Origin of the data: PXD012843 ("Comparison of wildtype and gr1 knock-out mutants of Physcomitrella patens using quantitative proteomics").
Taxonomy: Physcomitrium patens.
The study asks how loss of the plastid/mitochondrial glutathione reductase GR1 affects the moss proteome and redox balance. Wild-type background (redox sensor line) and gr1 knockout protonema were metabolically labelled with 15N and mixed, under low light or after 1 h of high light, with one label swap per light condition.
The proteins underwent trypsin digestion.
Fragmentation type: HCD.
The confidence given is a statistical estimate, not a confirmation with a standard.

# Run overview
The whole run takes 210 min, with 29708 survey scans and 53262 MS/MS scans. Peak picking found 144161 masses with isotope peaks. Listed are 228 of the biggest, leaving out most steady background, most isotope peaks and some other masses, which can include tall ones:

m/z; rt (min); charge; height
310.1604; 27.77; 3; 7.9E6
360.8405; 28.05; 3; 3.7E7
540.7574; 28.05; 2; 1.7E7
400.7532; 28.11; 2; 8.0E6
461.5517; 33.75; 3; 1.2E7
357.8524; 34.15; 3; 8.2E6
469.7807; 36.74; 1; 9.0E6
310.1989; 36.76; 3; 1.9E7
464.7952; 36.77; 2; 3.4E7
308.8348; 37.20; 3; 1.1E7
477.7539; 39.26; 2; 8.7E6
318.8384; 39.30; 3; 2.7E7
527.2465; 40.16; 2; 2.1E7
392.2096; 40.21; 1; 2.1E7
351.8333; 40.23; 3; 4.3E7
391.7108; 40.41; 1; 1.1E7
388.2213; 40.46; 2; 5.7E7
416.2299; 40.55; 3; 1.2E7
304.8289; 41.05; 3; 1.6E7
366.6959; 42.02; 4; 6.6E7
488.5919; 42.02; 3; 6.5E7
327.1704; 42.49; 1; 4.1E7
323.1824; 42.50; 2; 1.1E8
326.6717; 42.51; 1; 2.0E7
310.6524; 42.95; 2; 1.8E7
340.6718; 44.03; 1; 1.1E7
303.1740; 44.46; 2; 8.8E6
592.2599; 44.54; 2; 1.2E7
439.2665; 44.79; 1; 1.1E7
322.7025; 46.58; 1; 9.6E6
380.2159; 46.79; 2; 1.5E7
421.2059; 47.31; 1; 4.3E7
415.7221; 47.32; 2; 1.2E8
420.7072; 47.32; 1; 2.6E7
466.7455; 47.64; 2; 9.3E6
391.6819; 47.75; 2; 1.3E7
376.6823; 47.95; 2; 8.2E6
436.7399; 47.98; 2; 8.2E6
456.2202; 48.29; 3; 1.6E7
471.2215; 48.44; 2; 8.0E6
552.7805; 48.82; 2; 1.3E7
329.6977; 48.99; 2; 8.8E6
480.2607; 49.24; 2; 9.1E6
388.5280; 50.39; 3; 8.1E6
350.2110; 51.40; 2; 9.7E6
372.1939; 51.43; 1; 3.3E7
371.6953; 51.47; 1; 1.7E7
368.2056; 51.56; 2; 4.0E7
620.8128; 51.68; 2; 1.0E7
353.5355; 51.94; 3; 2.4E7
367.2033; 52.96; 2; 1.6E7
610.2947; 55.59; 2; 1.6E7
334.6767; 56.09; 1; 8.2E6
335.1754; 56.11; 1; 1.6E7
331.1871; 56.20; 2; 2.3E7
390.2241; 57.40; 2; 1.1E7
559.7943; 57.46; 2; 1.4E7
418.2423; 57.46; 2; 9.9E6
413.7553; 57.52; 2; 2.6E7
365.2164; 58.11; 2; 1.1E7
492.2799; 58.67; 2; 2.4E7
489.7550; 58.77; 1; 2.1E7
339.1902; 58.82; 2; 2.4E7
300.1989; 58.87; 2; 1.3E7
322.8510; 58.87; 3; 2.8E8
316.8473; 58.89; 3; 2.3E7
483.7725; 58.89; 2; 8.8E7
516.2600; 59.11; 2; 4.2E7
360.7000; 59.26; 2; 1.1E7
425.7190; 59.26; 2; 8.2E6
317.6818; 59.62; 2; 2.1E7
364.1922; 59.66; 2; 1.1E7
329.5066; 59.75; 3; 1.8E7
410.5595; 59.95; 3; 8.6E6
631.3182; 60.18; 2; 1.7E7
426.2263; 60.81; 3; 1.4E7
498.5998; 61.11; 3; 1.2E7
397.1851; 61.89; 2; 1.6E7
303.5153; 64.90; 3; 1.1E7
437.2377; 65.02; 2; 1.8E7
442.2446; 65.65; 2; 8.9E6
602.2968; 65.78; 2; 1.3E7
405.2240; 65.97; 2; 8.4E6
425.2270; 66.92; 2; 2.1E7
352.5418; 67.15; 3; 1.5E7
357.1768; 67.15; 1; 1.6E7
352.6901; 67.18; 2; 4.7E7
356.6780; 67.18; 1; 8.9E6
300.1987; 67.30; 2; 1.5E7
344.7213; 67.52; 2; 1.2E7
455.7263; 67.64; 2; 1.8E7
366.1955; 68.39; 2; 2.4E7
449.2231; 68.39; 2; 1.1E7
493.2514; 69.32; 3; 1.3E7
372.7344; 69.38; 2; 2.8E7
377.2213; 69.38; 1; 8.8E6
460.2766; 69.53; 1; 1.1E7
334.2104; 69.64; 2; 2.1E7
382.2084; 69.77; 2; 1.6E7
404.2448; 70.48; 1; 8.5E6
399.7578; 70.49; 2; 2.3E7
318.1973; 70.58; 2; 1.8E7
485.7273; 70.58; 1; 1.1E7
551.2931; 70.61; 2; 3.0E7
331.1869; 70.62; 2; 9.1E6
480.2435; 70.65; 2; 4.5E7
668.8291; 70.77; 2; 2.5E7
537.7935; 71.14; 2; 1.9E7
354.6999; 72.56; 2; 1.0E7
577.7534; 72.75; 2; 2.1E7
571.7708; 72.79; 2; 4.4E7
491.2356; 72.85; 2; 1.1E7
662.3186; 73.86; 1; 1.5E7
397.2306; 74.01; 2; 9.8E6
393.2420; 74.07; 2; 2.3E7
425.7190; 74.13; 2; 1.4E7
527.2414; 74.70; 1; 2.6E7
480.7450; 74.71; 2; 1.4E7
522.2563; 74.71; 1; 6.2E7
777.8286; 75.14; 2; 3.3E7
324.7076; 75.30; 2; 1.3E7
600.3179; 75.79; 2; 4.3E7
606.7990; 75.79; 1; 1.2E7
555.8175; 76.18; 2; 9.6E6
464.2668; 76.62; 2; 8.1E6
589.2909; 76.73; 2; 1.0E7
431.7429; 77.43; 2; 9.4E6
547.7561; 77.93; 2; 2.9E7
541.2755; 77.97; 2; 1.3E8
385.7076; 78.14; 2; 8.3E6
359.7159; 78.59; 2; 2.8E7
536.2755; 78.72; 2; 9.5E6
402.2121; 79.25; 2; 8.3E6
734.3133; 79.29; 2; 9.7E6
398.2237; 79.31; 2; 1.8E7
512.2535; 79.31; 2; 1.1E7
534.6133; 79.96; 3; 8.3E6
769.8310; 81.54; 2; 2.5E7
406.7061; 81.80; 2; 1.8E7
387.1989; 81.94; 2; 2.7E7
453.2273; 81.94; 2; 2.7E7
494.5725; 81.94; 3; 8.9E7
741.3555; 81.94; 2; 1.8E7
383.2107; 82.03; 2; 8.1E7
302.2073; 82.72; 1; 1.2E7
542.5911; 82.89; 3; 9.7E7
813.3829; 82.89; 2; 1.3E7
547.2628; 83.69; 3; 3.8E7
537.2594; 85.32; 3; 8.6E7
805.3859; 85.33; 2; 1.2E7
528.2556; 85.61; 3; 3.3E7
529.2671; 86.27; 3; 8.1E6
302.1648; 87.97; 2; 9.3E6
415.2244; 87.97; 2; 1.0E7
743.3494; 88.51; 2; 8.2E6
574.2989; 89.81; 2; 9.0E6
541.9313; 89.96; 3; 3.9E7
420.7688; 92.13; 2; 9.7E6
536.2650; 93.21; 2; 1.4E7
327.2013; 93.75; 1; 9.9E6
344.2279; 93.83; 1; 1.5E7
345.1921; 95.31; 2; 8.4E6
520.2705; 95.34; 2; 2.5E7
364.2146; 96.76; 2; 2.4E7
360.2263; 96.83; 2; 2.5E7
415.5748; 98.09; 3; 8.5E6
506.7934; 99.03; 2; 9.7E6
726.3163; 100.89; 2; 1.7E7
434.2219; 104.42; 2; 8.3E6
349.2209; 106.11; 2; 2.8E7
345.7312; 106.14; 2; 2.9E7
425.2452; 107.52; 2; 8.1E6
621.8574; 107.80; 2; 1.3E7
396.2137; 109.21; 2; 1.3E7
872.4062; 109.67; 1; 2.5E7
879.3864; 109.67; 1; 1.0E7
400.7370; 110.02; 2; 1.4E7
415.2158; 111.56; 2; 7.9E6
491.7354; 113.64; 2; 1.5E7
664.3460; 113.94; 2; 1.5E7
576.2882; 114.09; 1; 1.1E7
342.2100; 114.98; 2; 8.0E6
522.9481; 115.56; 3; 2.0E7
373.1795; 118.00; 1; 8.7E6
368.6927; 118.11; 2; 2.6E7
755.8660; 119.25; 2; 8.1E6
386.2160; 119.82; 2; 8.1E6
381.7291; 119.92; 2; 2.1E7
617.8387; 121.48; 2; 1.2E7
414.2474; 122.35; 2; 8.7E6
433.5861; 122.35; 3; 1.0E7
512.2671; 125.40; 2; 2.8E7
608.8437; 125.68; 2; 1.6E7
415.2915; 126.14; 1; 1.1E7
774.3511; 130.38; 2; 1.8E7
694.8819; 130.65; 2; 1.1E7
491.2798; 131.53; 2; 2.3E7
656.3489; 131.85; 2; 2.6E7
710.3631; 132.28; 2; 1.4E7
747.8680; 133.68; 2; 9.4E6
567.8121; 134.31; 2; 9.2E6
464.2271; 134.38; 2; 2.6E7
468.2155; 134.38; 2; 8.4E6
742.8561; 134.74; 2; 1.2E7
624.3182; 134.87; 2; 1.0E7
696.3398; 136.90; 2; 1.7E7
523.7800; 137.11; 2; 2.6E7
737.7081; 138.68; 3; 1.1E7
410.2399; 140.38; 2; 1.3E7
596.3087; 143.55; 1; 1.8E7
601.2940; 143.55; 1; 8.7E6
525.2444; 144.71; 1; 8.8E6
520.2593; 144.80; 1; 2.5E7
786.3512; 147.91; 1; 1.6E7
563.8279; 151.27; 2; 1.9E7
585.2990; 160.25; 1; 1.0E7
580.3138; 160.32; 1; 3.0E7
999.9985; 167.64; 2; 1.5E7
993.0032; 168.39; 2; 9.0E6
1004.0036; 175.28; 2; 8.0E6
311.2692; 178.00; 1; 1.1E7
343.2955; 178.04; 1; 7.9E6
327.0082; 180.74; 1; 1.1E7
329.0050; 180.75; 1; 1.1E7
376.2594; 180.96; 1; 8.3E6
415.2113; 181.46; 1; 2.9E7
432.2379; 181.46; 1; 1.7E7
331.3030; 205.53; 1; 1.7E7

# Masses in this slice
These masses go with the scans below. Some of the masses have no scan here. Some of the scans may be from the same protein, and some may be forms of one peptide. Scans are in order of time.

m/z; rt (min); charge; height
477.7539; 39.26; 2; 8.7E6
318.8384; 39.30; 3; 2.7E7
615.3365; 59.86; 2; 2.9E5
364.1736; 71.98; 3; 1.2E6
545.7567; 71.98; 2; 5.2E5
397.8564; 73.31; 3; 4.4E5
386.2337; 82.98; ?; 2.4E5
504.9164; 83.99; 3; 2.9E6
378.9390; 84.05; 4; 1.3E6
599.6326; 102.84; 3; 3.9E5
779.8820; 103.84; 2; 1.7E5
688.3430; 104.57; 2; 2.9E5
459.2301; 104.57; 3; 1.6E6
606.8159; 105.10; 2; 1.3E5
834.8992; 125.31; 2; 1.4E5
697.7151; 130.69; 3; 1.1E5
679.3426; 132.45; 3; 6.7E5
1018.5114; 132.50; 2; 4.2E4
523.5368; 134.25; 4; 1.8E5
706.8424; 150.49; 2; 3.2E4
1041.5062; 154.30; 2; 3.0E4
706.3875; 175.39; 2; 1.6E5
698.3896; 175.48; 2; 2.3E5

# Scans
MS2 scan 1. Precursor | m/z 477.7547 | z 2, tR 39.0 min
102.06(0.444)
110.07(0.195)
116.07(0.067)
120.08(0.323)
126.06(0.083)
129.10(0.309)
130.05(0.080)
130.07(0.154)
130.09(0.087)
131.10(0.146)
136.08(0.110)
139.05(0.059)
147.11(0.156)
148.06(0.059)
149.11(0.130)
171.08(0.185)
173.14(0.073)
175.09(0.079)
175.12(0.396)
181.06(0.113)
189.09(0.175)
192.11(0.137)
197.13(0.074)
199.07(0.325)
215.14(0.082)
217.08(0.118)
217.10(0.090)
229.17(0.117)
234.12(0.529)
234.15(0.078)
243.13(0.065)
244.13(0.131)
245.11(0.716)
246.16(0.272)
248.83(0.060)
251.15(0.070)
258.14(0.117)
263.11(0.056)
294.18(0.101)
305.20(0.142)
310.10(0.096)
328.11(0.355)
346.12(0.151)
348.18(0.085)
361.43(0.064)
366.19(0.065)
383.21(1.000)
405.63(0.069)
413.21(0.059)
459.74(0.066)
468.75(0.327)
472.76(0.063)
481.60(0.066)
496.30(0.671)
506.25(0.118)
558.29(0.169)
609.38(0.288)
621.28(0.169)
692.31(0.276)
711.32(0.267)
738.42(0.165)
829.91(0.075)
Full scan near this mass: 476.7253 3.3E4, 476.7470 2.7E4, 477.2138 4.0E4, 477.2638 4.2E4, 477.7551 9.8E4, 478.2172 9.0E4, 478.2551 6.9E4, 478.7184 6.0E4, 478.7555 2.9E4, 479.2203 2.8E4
Ion assignments:
102.06 a1
110.07 immonium H
175.12 y1
189.09 a2
199.07 b2-H2O
215.14 internal EL-CO
217.08 b2
243.13 internal EL
246.16 y2
251.15 internal IH
305.20 y5++
328.11 b3-H2O
346.12 b3
366.19 y3-NH3
383.21 y3
468.75 precursor-H2O++
496.30 y4
609.38 y5
738.42 y6
Candidates, best first:
* ESELIHAR (secure)

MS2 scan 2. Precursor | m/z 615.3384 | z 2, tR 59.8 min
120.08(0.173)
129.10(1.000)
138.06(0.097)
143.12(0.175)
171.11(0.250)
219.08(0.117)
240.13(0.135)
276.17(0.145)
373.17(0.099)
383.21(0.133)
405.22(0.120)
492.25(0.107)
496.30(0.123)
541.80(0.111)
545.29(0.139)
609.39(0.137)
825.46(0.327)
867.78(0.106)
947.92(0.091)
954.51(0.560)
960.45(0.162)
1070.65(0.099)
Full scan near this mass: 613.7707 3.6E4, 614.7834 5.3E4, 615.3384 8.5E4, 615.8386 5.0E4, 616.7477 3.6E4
Compared with scan 1, the neutral mass is about 275.17 Da heavier. Recurring here: scan 1's y3, y4 and y5. Moved by the same mass: scan 1's b2 to 492.25 (b4 here).
Ion assignments:
120.08 immonium F
276.17 b2
383.21 y3
405.22 b3
492.25 b4
496.30 y4
541.80 y9++
609.39 y5
825.46 y7
954.51 y8
Candidates, best first:
* FKESELIHAR (secure)

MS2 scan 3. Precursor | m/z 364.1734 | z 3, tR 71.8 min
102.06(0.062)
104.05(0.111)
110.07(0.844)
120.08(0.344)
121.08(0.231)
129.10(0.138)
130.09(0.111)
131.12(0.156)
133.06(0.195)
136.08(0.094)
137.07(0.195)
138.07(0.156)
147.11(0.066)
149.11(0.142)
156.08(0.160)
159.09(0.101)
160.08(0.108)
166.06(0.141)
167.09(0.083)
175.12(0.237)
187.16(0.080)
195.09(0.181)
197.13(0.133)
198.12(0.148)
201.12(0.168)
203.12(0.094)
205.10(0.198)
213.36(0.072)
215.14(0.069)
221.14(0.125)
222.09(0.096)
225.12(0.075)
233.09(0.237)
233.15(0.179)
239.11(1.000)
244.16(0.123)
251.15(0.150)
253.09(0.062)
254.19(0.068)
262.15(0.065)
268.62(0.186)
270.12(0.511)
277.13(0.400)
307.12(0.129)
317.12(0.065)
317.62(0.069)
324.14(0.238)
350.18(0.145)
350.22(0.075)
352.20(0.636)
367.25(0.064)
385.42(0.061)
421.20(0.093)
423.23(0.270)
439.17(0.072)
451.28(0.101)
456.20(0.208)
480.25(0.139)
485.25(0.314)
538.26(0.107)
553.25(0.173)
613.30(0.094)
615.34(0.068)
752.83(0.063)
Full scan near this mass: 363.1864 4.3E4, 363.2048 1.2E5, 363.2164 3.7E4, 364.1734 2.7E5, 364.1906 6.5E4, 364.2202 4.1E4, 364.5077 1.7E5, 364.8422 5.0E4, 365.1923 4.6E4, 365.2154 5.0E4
Ion assignments:
110.07 immonium H
133.06 y1
159.09 immonium W
203.12 b4-H2O++
239.11 b2
251.15 internal HL
253.09 y2-NH3
268.62 y4-NH3++
270.12 y2
277.13 y4++
324.14 internal WH
352.20 b3
421.20 internal PWH
423.23 b4
439.17 y3-NH3
456.20 y3
538.26 b5
553.25 y4
Candidates, best first:
* THLADPWHN (secure)

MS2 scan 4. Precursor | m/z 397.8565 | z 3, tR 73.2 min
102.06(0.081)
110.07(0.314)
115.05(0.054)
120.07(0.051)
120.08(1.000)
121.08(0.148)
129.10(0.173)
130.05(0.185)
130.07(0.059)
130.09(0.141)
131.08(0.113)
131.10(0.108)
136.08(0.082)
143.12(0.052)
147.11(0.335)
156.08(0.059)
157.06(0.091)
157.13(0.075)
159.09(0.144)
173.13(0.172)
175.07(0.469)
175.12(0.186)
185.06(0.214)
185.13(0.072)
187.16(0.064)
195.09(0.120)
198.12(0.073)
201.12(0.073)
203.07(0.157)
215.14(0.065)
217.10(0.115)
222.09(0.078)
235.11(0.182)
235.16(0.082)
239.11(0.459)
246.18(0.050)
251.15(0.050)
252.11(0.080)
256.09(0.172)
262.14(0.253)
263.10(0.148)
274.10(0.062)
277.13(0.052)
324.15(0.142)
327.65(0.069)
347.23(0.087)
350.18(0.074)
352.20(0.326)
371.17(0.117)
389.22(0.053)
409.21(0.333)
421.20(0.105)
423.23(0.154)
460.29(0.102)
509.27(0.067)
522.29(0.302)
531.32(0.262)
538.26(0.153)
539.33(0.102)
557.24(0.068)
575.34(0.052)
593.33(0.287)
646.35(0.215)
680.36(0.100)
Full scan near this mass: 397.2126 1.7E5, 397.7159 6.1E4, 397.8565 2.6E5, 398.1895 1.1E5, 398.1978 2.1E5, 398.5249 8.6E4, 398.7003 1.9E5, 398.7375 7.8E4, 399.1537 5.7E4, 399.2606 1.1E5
Compared with scan 3, this peptide measures about 101.05 Da heavier. The peaks in common include scan 3's b2, b3, b4 and b5. Shifted by that mass, divided by the ion's charge: that scan's y2 to 371.17 (y3 here), y3 to 557.24 (y4 here), y4++ to 327.65 (y5++ here).
Ion assignments:
102.06 y1-H2O
110.07 immonium H
120.07 y1
159.09 immonium W
239.11 b2
327.65 y5++
352.20 b3
371.17 y3
423.23 b4
538.26 b5
557.24 y4
Candidates, best first:
* THLADPWHNT (secure)

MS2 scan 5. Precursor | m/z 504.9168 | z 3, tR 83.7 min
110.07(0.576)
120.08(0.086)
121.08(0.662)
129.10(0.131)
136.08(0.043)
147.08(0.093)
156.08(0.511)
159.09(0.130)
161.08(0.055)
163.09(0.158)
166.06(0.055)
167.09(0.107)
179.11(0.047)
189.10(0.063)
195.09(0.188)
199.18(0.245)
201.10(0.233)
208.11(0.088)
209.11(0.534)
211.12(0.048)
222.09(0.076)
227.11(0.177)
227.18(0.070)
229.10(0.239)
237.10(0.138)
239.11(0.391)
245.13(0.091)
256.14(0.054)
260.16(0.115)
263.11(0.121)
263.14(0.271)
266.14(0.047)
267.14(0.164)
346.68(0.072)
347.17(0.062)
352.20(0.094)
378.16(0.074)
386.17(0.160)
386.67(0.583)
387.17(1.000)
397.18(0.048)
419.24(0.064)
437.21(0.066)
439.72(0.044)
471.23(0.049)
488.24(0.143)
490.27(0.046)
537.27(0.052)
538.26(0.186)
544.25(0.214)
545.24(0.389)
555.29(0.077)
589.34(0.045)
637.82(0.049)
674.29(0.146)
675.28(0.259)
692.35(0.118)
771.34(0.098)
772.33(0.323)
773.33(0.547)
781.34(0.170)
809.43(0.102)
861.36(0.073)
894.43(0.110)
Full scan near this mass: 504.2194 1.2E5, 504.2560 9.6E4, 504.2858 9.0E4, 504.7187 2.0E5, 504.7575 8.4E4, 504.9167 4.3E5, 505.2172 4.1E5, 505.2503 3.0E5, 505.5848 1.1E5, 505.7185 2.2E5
Relative to scan 4, the neutral mass is about 321.18 Da heavier. The peaks in common include that scan's b2, b3 and b5. Moved by the same mass, divided by the ion's charge: that scan's y3 to 692.35 (y6 here), y5++ to 488.24 (y8++ here).
Ion assignments:
110.07 immonium H
156.08 y1
159.09 immonium W
211.12 a2
227.11 y2
239.11 b2
346.68 y6++
352.20 b3
437.21 internal HLAD
439.72 y7++
471.23 y12+++
488.24 y8++
537.27 y5-H2O
538.26 b5
555.29 y5
637.82 y11++
692.35 y6
Candidates, best first:
* THLADPWHNTIAH (secure)

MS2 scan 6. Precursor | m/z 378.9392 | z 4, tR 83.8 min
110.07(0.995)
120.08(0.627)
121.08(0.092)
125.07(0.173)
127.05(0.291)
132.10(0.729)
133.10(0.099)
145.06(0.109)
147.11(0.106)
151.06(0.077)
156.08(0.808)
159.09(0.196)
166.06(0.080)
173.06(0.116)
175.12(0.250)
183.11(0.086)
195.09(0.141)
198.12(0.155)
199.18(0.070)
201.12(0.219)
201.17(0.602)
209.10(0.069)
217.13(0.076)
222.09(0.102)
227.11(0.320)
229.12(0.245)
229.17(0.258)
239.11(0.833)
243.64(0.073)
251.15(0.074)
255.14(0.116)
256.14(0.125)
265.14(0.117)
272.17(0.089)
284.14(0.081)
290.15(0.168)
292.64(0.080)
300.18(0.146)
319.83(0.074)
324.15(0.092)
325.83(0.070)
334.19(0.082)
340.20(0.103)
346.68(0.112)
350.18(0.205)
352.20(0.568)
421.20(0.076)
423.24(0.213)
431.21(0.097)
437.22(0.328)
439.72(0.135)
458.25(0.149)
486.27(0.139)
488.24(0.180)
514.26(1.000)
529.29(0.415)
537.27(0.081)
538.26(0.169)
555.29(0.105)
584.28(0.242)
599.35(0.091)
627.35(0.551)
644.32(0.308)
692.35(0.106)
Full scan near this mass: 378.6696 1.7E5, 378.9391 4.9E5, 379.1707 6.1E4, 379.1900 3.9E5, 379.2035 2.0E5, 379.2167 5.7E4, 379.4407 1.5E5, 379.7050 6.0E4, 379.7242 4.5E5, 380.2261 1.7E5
Same neutral mass as scan 5, in a different charge state and at about the same time. Shared peaks include scan 5's b5, y1, y2, y5, y6, y6++, y7++ and y8++.
Ion assignments:
110.07 immonium H
156.08 y1
159.09 immonium W
209.10 y2-H2O
227.11 y2
239.11 b2
325.83 y8+++
334.19 b3-H2O
340.20 y3
346.68 y6++
352.20 b3
421.20 internal PWH
423.24 b4
431.21 y7-NH3++
437.22 internal HLAD
439.72 y7++
488.24 y8++
537.27 y5-H2O
538.26 b5
555.29 y5
692.35 y6
Candidates, best first:
* THLADPWHNTIAH (secure)

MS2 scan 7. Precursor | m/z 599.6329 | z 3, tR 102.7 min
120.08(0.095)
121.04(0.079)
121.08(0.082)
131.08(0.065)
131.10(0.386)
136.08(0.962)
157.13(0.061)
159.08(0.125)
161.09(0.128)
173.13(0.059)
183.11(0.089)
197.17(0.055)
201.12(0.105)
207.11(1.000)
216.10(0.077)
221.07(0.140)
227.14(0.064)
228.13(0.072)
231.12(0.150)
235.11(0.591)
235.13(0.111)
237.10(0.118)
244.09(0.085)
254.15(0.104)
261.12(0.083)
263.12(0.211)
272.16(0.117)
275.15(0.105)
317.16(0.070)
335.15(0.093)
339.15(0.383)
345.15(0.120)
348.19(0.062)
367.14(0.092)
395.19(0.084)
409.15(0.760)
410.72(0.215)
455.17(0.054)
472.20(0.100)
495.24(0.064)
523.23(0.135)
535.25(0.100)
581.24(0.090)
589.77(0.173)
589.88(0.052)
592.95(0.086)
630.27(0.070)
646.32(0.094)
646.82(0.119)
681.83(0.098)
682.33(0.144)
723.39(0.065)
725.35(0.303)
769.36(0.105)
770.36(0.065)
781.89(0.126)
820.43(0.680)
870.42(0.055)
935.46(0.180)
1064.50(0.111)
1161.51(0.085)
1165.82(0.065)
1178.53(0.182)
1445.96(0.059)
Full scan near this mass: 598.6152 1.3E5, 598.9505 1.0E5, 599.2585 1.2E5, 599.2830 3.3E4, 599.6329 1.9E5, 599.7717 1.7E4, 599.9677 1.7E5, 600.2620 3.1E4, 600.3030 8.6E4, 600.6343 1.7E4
Ion assignments:
131.08 internal SA-CO
136.08 immonium Y
159.08 internal SA
173.13 internal IS-CO
183.11 internal IS-H2O
201.12 internal IS
207.11 a2
216.10 internal NE-CO
228.13 internal LN
235.11 b2
244.09 internal NE
254.15 internal ISA-H2O
272.16 internal ISA
348.19 b3
410.72 y6++
472.20 internal LNED
589.77 y9++
646.32 y10++
646.82 y10++ M+1
681.83 y11++
682.33 y11++ M+1
723.39 y5
725.35 y12++
781.89 y13++
820.43 y6
935.46 y7
1064.50 y8
1161.51 y9-NH3
1178.53 y9
Candidates, best first:
* AYISALNEDPEQYRK (secure)

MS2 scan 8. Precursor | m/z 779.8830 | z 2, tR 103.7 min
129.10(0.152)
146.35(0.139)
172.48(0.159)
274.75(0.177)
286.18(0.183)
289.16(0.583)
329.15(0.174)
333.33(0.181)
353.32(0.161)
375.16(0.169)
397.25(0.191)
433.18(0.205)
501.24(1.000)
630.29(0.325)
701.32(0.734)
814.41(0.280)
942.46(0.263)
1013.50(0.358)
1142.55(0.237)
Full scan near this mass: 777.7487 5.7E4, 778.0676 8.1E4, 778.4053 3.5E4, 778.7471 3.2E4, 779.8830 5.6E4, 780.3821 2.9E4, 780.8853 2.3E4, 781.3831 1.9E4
Ion assignments:
286.18 b3
289.16 y2
329.15 internal EAQ
433.18 internal ATME
501.24 y4
630.29 y5
701.32 y6
814.41 y7
942.46 y8
1013.50 y9
1142.55 y10
Candidates, best first:
* IATMEAQLAEPDNR (secure)

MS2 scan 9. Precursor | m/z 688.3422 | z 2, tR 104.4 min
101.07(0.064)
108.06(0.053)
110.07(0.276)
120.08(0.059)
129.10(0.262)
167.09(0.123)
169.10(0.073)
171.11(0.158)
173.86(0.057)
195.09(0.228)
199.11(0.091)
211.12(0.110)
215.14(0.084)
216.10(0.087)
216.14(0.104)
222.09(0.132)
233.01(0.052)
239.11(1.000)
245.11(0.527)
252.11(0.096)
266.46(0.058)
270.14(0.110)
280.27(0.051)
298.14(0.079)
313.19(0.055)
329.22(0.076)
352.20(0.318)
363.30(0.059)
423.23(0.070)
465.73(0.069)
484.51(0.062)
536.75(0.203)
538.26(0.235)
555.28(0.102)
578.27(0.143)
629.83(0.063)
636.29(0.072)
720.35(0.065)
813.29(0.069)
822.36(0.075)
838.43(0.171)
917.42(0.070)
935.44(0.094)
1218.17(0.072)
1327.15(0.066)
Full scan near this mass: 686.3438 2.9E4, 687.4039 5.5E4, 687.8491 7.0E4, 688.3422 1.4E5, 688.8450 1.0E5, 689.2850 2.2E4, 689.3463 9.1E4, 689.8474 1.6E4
Compared with scan 6, this peptide measures about 137.06 Da lighter. Shared peaks include that scan's b2, b3, b4 and b5. Moved by the same mass: scan 6's y6 to 555.28 (y5 here).
Ion assignments:
110.07 immonium H
211.12 a2
215.14 internal TI
216.10 internal NT
239.11 b2
252.11 internal HN
352.20 b3
423.23 b4
536.75 b9++
538.26 b5
555.28 y5
578.27 b10-H2O++
636.29 internal PWHNT
838.43 y7
935.44 y8-H2O
Candidates, best first:
* THLADPWHNTIA (secure)

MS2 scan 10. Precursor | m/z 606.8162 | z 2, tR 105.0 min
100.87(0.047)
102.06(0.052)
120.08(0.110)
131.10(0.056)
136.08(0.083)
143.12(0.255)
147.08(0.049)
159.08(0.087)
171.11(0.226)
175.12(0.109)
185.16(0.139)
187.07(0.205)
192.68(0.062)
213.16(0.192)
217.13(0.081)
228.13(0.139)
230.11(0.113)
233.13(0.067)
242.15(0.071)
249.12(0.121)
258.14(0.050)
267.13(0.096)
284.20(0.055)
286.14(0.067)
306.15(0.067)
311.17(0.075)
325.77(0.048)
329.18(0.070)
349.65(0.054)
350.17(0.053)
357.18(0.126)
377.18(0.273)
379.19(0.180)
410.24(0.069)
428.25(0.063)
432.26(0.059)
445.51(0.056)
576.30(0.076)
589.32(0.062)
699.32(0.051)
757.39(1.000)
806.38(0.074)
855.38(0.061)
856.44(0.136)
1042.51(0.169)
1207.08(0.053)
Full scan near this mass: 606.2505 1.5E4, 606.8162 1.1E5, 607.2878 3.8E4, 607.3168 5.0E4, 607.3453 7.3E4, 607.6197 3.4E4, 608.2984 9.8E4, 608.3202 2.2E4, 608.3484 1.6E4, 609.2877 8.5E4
Ion assignments:
102.06 immonium E
143.12 a2
159.08 internal GE-CO
171.11 b2
175.12 y1
187.07 internal GE
228.13 b3
286.14 internal GEV
329.18 a4
357.18 b4
379.19 y6++
757.39 y6
856.44 y7
1042.51 y9
Candidates, best first:
* GLGEVPENLER (secure)

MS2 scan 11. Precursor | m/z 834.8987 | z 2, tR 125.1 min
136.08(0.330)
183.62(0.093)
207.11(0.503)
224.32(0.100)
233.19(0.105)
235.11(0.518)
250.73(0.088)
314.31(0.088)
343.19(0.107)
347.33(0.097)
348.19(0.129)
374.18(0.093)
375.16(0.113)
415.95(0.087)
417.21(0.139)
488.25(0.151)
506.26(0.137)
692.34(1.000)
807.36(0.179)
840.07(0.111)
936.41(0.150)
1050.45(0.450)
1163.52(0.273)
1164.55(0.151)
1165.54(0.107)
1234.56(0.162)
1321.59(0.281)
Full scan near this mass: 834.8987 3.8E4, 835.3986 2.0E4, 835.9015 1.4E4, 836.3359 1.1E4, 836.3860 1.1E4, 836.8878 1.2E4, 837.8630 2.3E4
Against scan 7, the neutral mass is about 128.09 Da lighter. The peaks in common include scan 7's b2 and b3. Moved by the same mass: that scan's y6 to 692.34 (y5 here), y7 to 807.36 (y6 here), y8 to 936.41 (y7 here), y9 to 1050.45 (y8 here).
Ion assignments:
136.08 immonium Y
207.11 a2
235.11 b2
348.19 b3
417.21 b4-H2O
488.25 b5-H2O
506.26 b5
692.34 y5
807.36 y6
936.41 y7
1050.45 y8
1163.52 y9
1234.56 y10
1321.59 y11
Candidates, best first:
* AYISALNEDPEQYR (secure)

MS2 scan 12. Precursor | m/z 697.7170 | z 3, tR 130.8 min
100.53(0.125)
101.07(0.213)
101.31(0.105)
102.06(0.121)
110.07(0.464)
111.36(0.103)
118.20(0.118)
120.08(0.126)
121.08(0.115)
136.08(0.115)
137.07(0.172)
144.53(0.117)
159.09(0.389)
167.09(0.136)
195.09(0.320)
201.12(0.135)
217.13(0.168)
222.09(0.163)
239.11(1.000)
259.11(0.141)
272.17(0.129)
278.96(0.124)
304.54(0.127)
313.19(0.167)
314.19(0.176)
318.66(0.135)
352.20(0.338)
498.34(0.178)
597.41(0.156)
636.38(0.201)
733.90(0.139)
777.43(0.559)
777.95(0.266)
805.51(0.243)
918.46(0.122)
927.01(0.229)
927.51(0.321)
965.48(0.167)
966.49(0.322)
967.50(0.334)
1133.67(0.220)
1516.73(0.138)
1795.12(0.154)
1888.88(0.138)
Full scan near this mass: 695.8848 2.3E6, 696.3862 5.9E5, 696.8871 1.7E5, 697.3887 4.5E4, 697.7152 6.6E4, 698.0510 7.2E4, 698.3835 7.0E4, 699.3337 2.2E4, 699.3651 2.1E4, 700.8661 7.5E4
Ion assignments:
110.07 immonium H
159.09 immonium W
239.11 b2
272.17 y2
352.20 b3
498.34 y4
597.41 y5
777.43 y13++
805.51 y7
927.01 y16++
927.51 y16++ M+1
1133.67 y10
Candidates, best first:
* THLADPWHNTIAHVIIPR (uncertain)
* THLADPWHNTIAHVLIPR (uncertain)
The sequence fits with Ile and with Leu.

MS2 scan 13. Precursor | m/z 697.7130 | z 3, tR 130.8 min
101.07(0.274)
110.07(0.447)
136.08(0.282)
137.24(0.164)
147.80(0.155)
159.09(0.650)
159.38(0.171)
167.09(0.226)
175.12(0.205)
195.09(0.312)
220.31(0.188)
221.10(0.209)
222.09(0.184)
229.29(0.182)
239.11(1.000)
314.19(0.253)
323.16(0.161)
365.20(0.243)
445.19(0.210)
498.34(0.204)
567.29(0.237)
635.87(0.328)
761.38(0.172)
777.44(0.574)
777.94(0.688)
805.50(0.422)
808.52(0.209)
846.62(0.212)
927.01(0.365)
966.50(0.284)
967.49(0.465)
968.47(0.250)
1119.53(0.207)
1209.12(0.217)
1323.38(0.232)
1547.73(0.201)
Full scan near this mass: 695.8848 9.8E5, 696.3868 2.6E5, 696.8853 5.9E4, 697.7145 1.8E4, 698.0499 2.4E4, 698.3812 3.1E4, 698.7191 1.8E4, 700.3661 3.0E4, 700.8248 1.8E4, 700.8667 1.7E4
Ion assignments:
110.07 immonium H
159.09 immonium W
175.12 y1
221.10 b2-H2O
239.11 b2
498.34 y4
635.87 y11++
777.44 y13++
777.94 y13++ M+1
805.50 y7
927.01 y16++
Candidates, best first:
* THLADPWHNTIAHVIIPR (uncertain)
* THLADPWHNTIAHVLIPR (uncertain)
The sequence fits with Ile and with Leu.

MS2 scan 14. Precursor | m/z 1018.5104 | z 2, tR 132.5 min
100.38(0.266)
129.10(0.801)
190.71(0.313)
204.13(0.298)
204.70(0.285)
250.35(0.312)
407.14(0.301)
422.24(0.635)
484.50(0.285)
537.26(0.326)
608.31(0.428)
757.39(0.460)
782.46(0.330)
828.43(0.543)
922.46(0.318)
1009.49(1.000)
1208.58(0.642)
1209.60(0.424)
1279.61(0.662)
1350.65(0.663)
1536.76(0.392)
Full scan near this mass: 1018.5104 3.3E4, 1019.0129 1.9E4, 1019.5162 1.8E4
Ion assignments:
129.10 y1-H2O
204.13 y2
422.24 y4
537.26 y5
608.31 y6
757.39 b6
828.43 b7
922.46 y10
1009.49 y11
1208.58 y13
1279.61 y14
1350.65 y15
1536.76 y16
Candidates, best first:
* KLEEWAAAQSGSGIADFAGK (secure)

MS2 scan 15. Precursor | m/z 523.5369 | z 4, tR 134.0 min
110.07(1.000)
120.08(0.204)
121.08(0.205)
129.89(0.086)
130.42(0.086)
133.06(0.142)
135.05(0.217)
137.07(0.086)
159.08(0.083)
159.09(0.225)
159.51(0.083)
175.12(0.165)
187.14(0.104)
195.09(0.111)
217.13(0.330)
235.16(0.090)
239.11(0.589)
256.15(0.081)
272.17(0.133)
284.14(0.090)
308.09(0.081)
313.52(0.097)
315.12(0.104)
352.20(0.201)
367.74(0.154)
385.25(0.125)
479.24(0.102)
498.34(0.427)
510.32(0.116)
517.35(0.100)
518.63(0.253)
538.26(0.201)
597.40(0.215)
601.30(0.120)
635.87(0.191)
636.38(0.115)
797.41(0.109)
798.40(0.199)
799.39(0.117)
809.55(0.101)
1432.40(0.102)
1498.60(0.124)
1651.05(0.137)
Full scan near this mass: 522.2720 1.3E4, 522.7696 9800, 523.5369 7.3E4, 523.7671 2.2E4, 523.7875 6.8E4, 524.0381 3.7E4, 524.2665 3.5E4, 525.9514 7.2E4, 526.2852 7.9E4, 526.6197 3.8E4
Ion assignments:
110.07 immonium H
159.09 immonium W
175.12 y1
239.11 b2
256.15 internal PW-CO
272.17 y2
284.14 internal PW
352.20 b3
367.74 y6++
385.25 y3
498.34 y4
510.32 y9++
518.63 y13+++
538.26 b5
597.40 y5
635.87 y11++
Candidates, best first:
* THLADPWHNTIAHVIIPR (uncertain)
* THLADPWHNTIAHVLIPR (uncertain)
The sequence fits with Ile and with Leu.

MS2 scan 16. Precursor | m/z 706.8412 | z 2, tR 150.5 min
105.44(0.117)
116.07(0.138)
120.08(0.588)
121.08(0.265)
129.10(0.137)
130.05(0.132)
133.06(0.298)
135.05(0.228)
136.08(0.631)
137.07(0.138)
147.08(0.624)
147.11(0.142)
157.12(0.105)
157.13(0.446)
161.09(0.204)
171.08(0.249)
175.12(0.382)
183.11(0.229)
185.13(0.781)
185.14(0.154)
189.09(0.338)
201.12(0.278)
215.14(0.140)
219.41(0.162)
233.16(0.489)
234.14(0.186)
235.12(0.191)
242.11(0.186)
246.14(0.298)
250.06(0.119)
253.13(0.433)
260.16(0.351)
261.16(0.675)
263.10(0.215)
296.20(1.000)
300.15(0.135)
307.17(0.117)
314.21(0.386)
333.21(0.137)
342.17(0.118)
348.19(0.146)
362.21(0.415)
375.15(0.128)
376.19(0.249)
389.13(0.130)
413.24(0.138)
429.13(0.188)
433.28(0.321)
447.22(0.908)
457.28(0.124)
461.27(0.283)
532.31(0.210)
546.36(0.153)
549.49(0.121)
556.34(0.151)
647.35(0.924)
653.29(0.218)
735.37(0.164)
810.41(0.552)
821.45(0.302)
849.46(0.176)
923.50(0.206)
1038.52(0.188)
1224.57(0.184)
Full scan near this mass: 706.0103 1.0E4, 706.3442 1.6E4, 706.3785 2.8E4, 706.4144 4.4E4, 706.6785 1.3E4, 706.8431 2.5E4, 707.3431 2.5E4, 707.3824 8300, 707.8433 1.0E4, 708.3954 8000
Ion assignments:
120.08 immonium F
136.08 immonium Y
161.09 a2
171.08 b2-H2O
175.12 y1
189.09 b2
242.11 b3-H2O
375.15 b4
376.19 internal LFD
389.13 internal SADD
647.35 y5
810.41 y6
923.50 y7
1038.52 y8
1224.57 y10
Candidates, best first:
* TSADDLYPLFDR (secure)

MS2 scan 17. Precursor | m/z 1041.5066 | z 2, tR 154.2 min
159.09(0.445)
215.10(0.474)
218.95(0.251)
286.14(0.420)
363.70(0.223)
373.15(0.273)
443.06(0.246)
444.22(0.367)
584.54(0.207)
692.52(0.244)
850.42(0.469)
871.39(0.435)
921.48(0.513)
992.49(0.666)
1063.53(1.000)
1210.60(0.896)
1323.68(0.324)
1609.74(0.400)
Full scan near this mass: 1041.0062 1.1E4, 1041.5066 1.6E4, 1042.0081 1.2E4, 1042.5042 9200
Ion assignments:
159.09 immonium W
215.10 b2
286.14 b3
850.42 y9
871.39 b8
921.48 y10
992.49 y11
1063.53 y12
1210.60 y13
1323.68 y14
Candidates, best first:
* VDAWDGNLFAAANSSSSGAIK picked at isotope +1 (probable)

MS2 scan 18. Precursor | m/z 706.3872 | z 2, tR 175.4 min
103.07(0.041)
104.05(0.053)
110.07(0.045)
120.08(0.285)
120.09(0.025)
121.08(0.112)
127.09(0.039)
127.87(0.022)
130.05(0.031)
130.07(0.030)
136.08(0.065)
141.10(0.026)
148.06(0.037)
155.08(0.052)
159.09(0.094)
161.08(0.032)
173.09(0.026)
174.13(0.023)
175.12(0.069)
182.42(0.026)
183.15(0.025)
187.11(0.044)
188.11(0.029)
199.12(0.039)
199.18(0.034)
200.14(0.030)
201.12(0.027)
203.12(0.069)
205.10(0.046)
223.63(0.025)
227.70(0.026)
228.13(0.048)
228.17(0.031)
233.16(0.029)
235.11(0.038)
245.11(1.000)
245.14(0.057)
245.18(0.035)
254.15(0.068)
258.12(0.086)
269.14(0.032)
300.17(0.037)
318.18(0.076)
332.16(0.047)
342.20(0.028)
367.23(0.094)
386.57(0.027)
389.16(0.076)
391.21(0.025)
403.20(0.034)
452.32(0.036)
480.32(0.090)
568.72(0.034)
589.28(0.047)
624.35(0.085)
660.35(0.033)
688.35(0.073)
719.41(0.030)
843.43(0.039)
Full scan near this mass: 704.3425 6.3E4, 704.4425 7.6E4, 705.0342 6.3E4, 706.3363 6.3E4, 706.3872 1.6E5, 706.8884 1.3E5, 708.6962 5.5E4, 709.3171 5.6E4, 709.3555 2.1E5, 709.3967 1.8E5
Ion assignments:
104.05 immonium M
130.05 y1-H2O
148.06 y1
159.09 immonium W
245.11 y2
254.15 internal VPG
258.12 b2
332.16 internal AM(+15.99)L
367.23 internal PGVL
403.20 internal AM(+15.99)LA
480.32 internal PGVLI
589.28 b5
624.35 b6-CH4SO
688.35 b6
Candidates, best first:
* WAM(+15.99)LAVPGVLIPE (outside chance)

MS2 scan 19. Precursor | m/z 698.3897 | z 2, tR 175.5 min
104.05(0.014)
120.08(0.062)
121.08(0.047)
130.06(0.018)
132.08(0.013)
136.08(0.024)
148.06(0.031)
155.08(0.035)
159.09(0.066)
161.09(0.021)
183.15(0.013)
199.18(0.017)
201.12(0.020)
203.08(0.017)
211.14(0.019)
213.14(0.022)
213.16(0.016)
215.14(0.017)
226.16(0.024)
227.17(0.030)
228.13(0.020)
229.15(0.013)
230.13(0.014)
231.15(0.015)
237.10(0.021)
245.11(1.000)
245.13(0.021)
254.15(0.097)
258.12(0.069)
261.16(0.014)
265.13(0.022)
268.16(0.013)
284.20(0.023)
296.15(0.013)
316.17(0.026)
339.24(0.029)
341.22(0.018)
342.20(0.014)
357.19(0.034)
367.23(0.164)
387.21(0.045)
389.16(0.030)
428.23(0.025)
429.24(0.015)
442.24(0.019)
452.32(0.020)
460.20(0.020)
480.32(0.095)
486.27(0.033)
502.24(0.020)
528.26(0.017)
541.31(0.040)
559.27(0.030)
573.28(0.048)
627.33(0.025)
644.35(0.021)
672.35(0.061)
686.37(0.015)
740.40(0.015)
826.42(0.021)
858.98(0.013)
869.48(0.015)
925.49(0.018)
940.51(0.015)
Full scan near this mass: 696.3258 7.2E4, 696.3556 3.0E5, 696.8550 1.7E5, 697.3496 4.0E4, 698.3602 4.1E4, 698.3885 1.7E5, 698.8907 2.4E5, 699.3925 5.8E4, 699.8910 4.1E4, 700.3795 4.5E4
Ion assignments:
104.05 immonium M
148.06 y1
155.08 internal PG
159.09 immonium W
183.15 internal IP-CO
199.18 internal LI-CO
203.08 internal AM
211.14 internal IP
213.16 internal VL
227.17 internal LI
230.13 a2
245.11 y2
245.13 internal ML
254.15 internal VPG
258.12 b2
268.16 internal AVP
284.20 internal LAV
316.17 internal AML
367.23 internal PGVL
387.21 internal AMLA
389.16 b3
480.32 internal PGVLI
502.24 b4
573.28 b5
644.35 a6
672.35 b6
826.42 b8
925.49 b9
Candidates, best first:
* WAMLAVPGVLIPE (secure)

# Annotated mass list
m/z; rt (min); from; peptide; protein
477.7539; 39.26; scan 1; ESELIHAR; Chlorophyll a-b binding protein, chloroplastic (A0A2K1JLZ3)
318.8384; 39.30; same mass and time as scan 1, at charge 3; ESELIHAR; Chlorophyll a-b binding protein, chloroplastic (A0A2K1JLZ3)
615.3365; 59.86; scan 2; FKESELIHAR; Chlorophyll a-b binding protein, chloroplastic (A0A2K1JLZ3)
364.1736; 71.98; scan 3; THLADPWHN; Chlorophyll a-b binding protein, chloroplastic (A0A2K1JLZ3)
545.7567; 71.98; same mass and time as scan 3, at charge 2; THLADPWHN; Chlorophyll a-b binding protein, chloroplastic (A0A2K1JLZ3)
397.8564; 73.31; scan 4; THLADPWHNT; Chlorophyll a-b binding protein, chloroplastic (A0A2K1JLZ3)
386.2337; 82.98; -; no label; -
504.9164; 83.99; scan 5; THLADPWHNTIAH; Chlorophyll a-b binding protein, chloroplastic (A0A2K1JLZ3)
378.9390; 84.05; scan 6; THLADPWHNTIAH; Chlorophyll a-b binding protein, chloroplastic (A0A2K1JLZ3)
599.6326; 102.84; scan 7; AYISALNEDPEQYRK; Uncharacterized protein (A0A7I4BN30)
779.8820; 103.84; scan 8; IATMEAQLAEPDNR; TCHQD class glutathione S-transferase (A0A7I4ANA2)
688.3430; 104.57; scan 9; THLADPWHNTIA; Chlorophyll a-b binding protein, chloroplastic (A0A2K1JLZ3)
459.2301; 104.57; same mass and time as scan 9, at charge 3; THLADPWHNTIA; Chlorophyll a-b binding protein, chloroplastic (A0A2K1JLZ3)
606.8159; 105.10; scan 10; GLGEVPENLER; Chlorophyll a-b binding protein, chloroplastic (A0A2K1JLZ3)
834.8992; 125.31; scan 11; AYISALNEDPEQYR; Uncharacterized protein (A0A7I4BN30)
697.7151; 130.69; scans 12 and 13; THLADPWHNTIAHVIIPR (I or L uncertain); Chlorophyll a-b binding protein, chloroplastic (A0A2K1JLZ3)
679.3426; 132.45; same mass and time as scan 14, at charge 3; KLEEWAAAQSGSGIADFAGK; Uncharacterized protein (A0A7I4BN30)
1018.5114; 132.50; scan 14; KLEEWAAAQSGSGIADFAGK; Uncharacterized protein (A0A7I4BN30)
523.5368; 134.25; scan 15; THLADPWHNTIAHVIIPR (I or L uncertain); Chlorophyll a-b binding protein, chloroplastic (A0A2K1JLZ3)
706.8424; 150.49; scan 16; TSADDLYPLFDR; RRM domain-containing protein (A0A2K1KAV8)
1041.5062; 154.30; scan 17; VDAWDGNLFAAANSSSSGAIK picked at isotope +1; TCHQD class glutathione S-transferase (A0A7I4ANA2)
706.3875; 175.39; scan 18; WAM(+15.99)LAVPGVLIPE (only a guess); Chlorophyll a-b binding protein, chloroplastic (A0A2K1JLZ3), if the peptide is right
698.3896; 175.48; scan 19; WAMLAVPGVLIPE; Chlorophyll a-b binding protein, chloroplastic (A0A2K1JLZ3)

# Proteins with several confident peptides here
- Scans 1, 2, 3, 4, 5, 6, 9, 10, 12, 13, 15 and 19: 9 peptides of Chlorophyll a-b binding protein, chloroplastic (LOC112290678, A0A2K1JLZ3). These scans cover residues 75-108 and 225-242 of its 245 residues. Scan 18 may belong here too.
- Scans 7, 11 and 14: 3 peptides of Uncharacterized protein (LOC112295984, A0A7I4BN30). These scans cover residues 151-165 and 169-188 of its 337 residues.
- Scans 8 and 17: 2 peptides of TCHQD class glutathione S-transferase (LOC112290949, A0A7I4ANA2). These scans cover residues 162-182 and 210-223 of its 331 residues.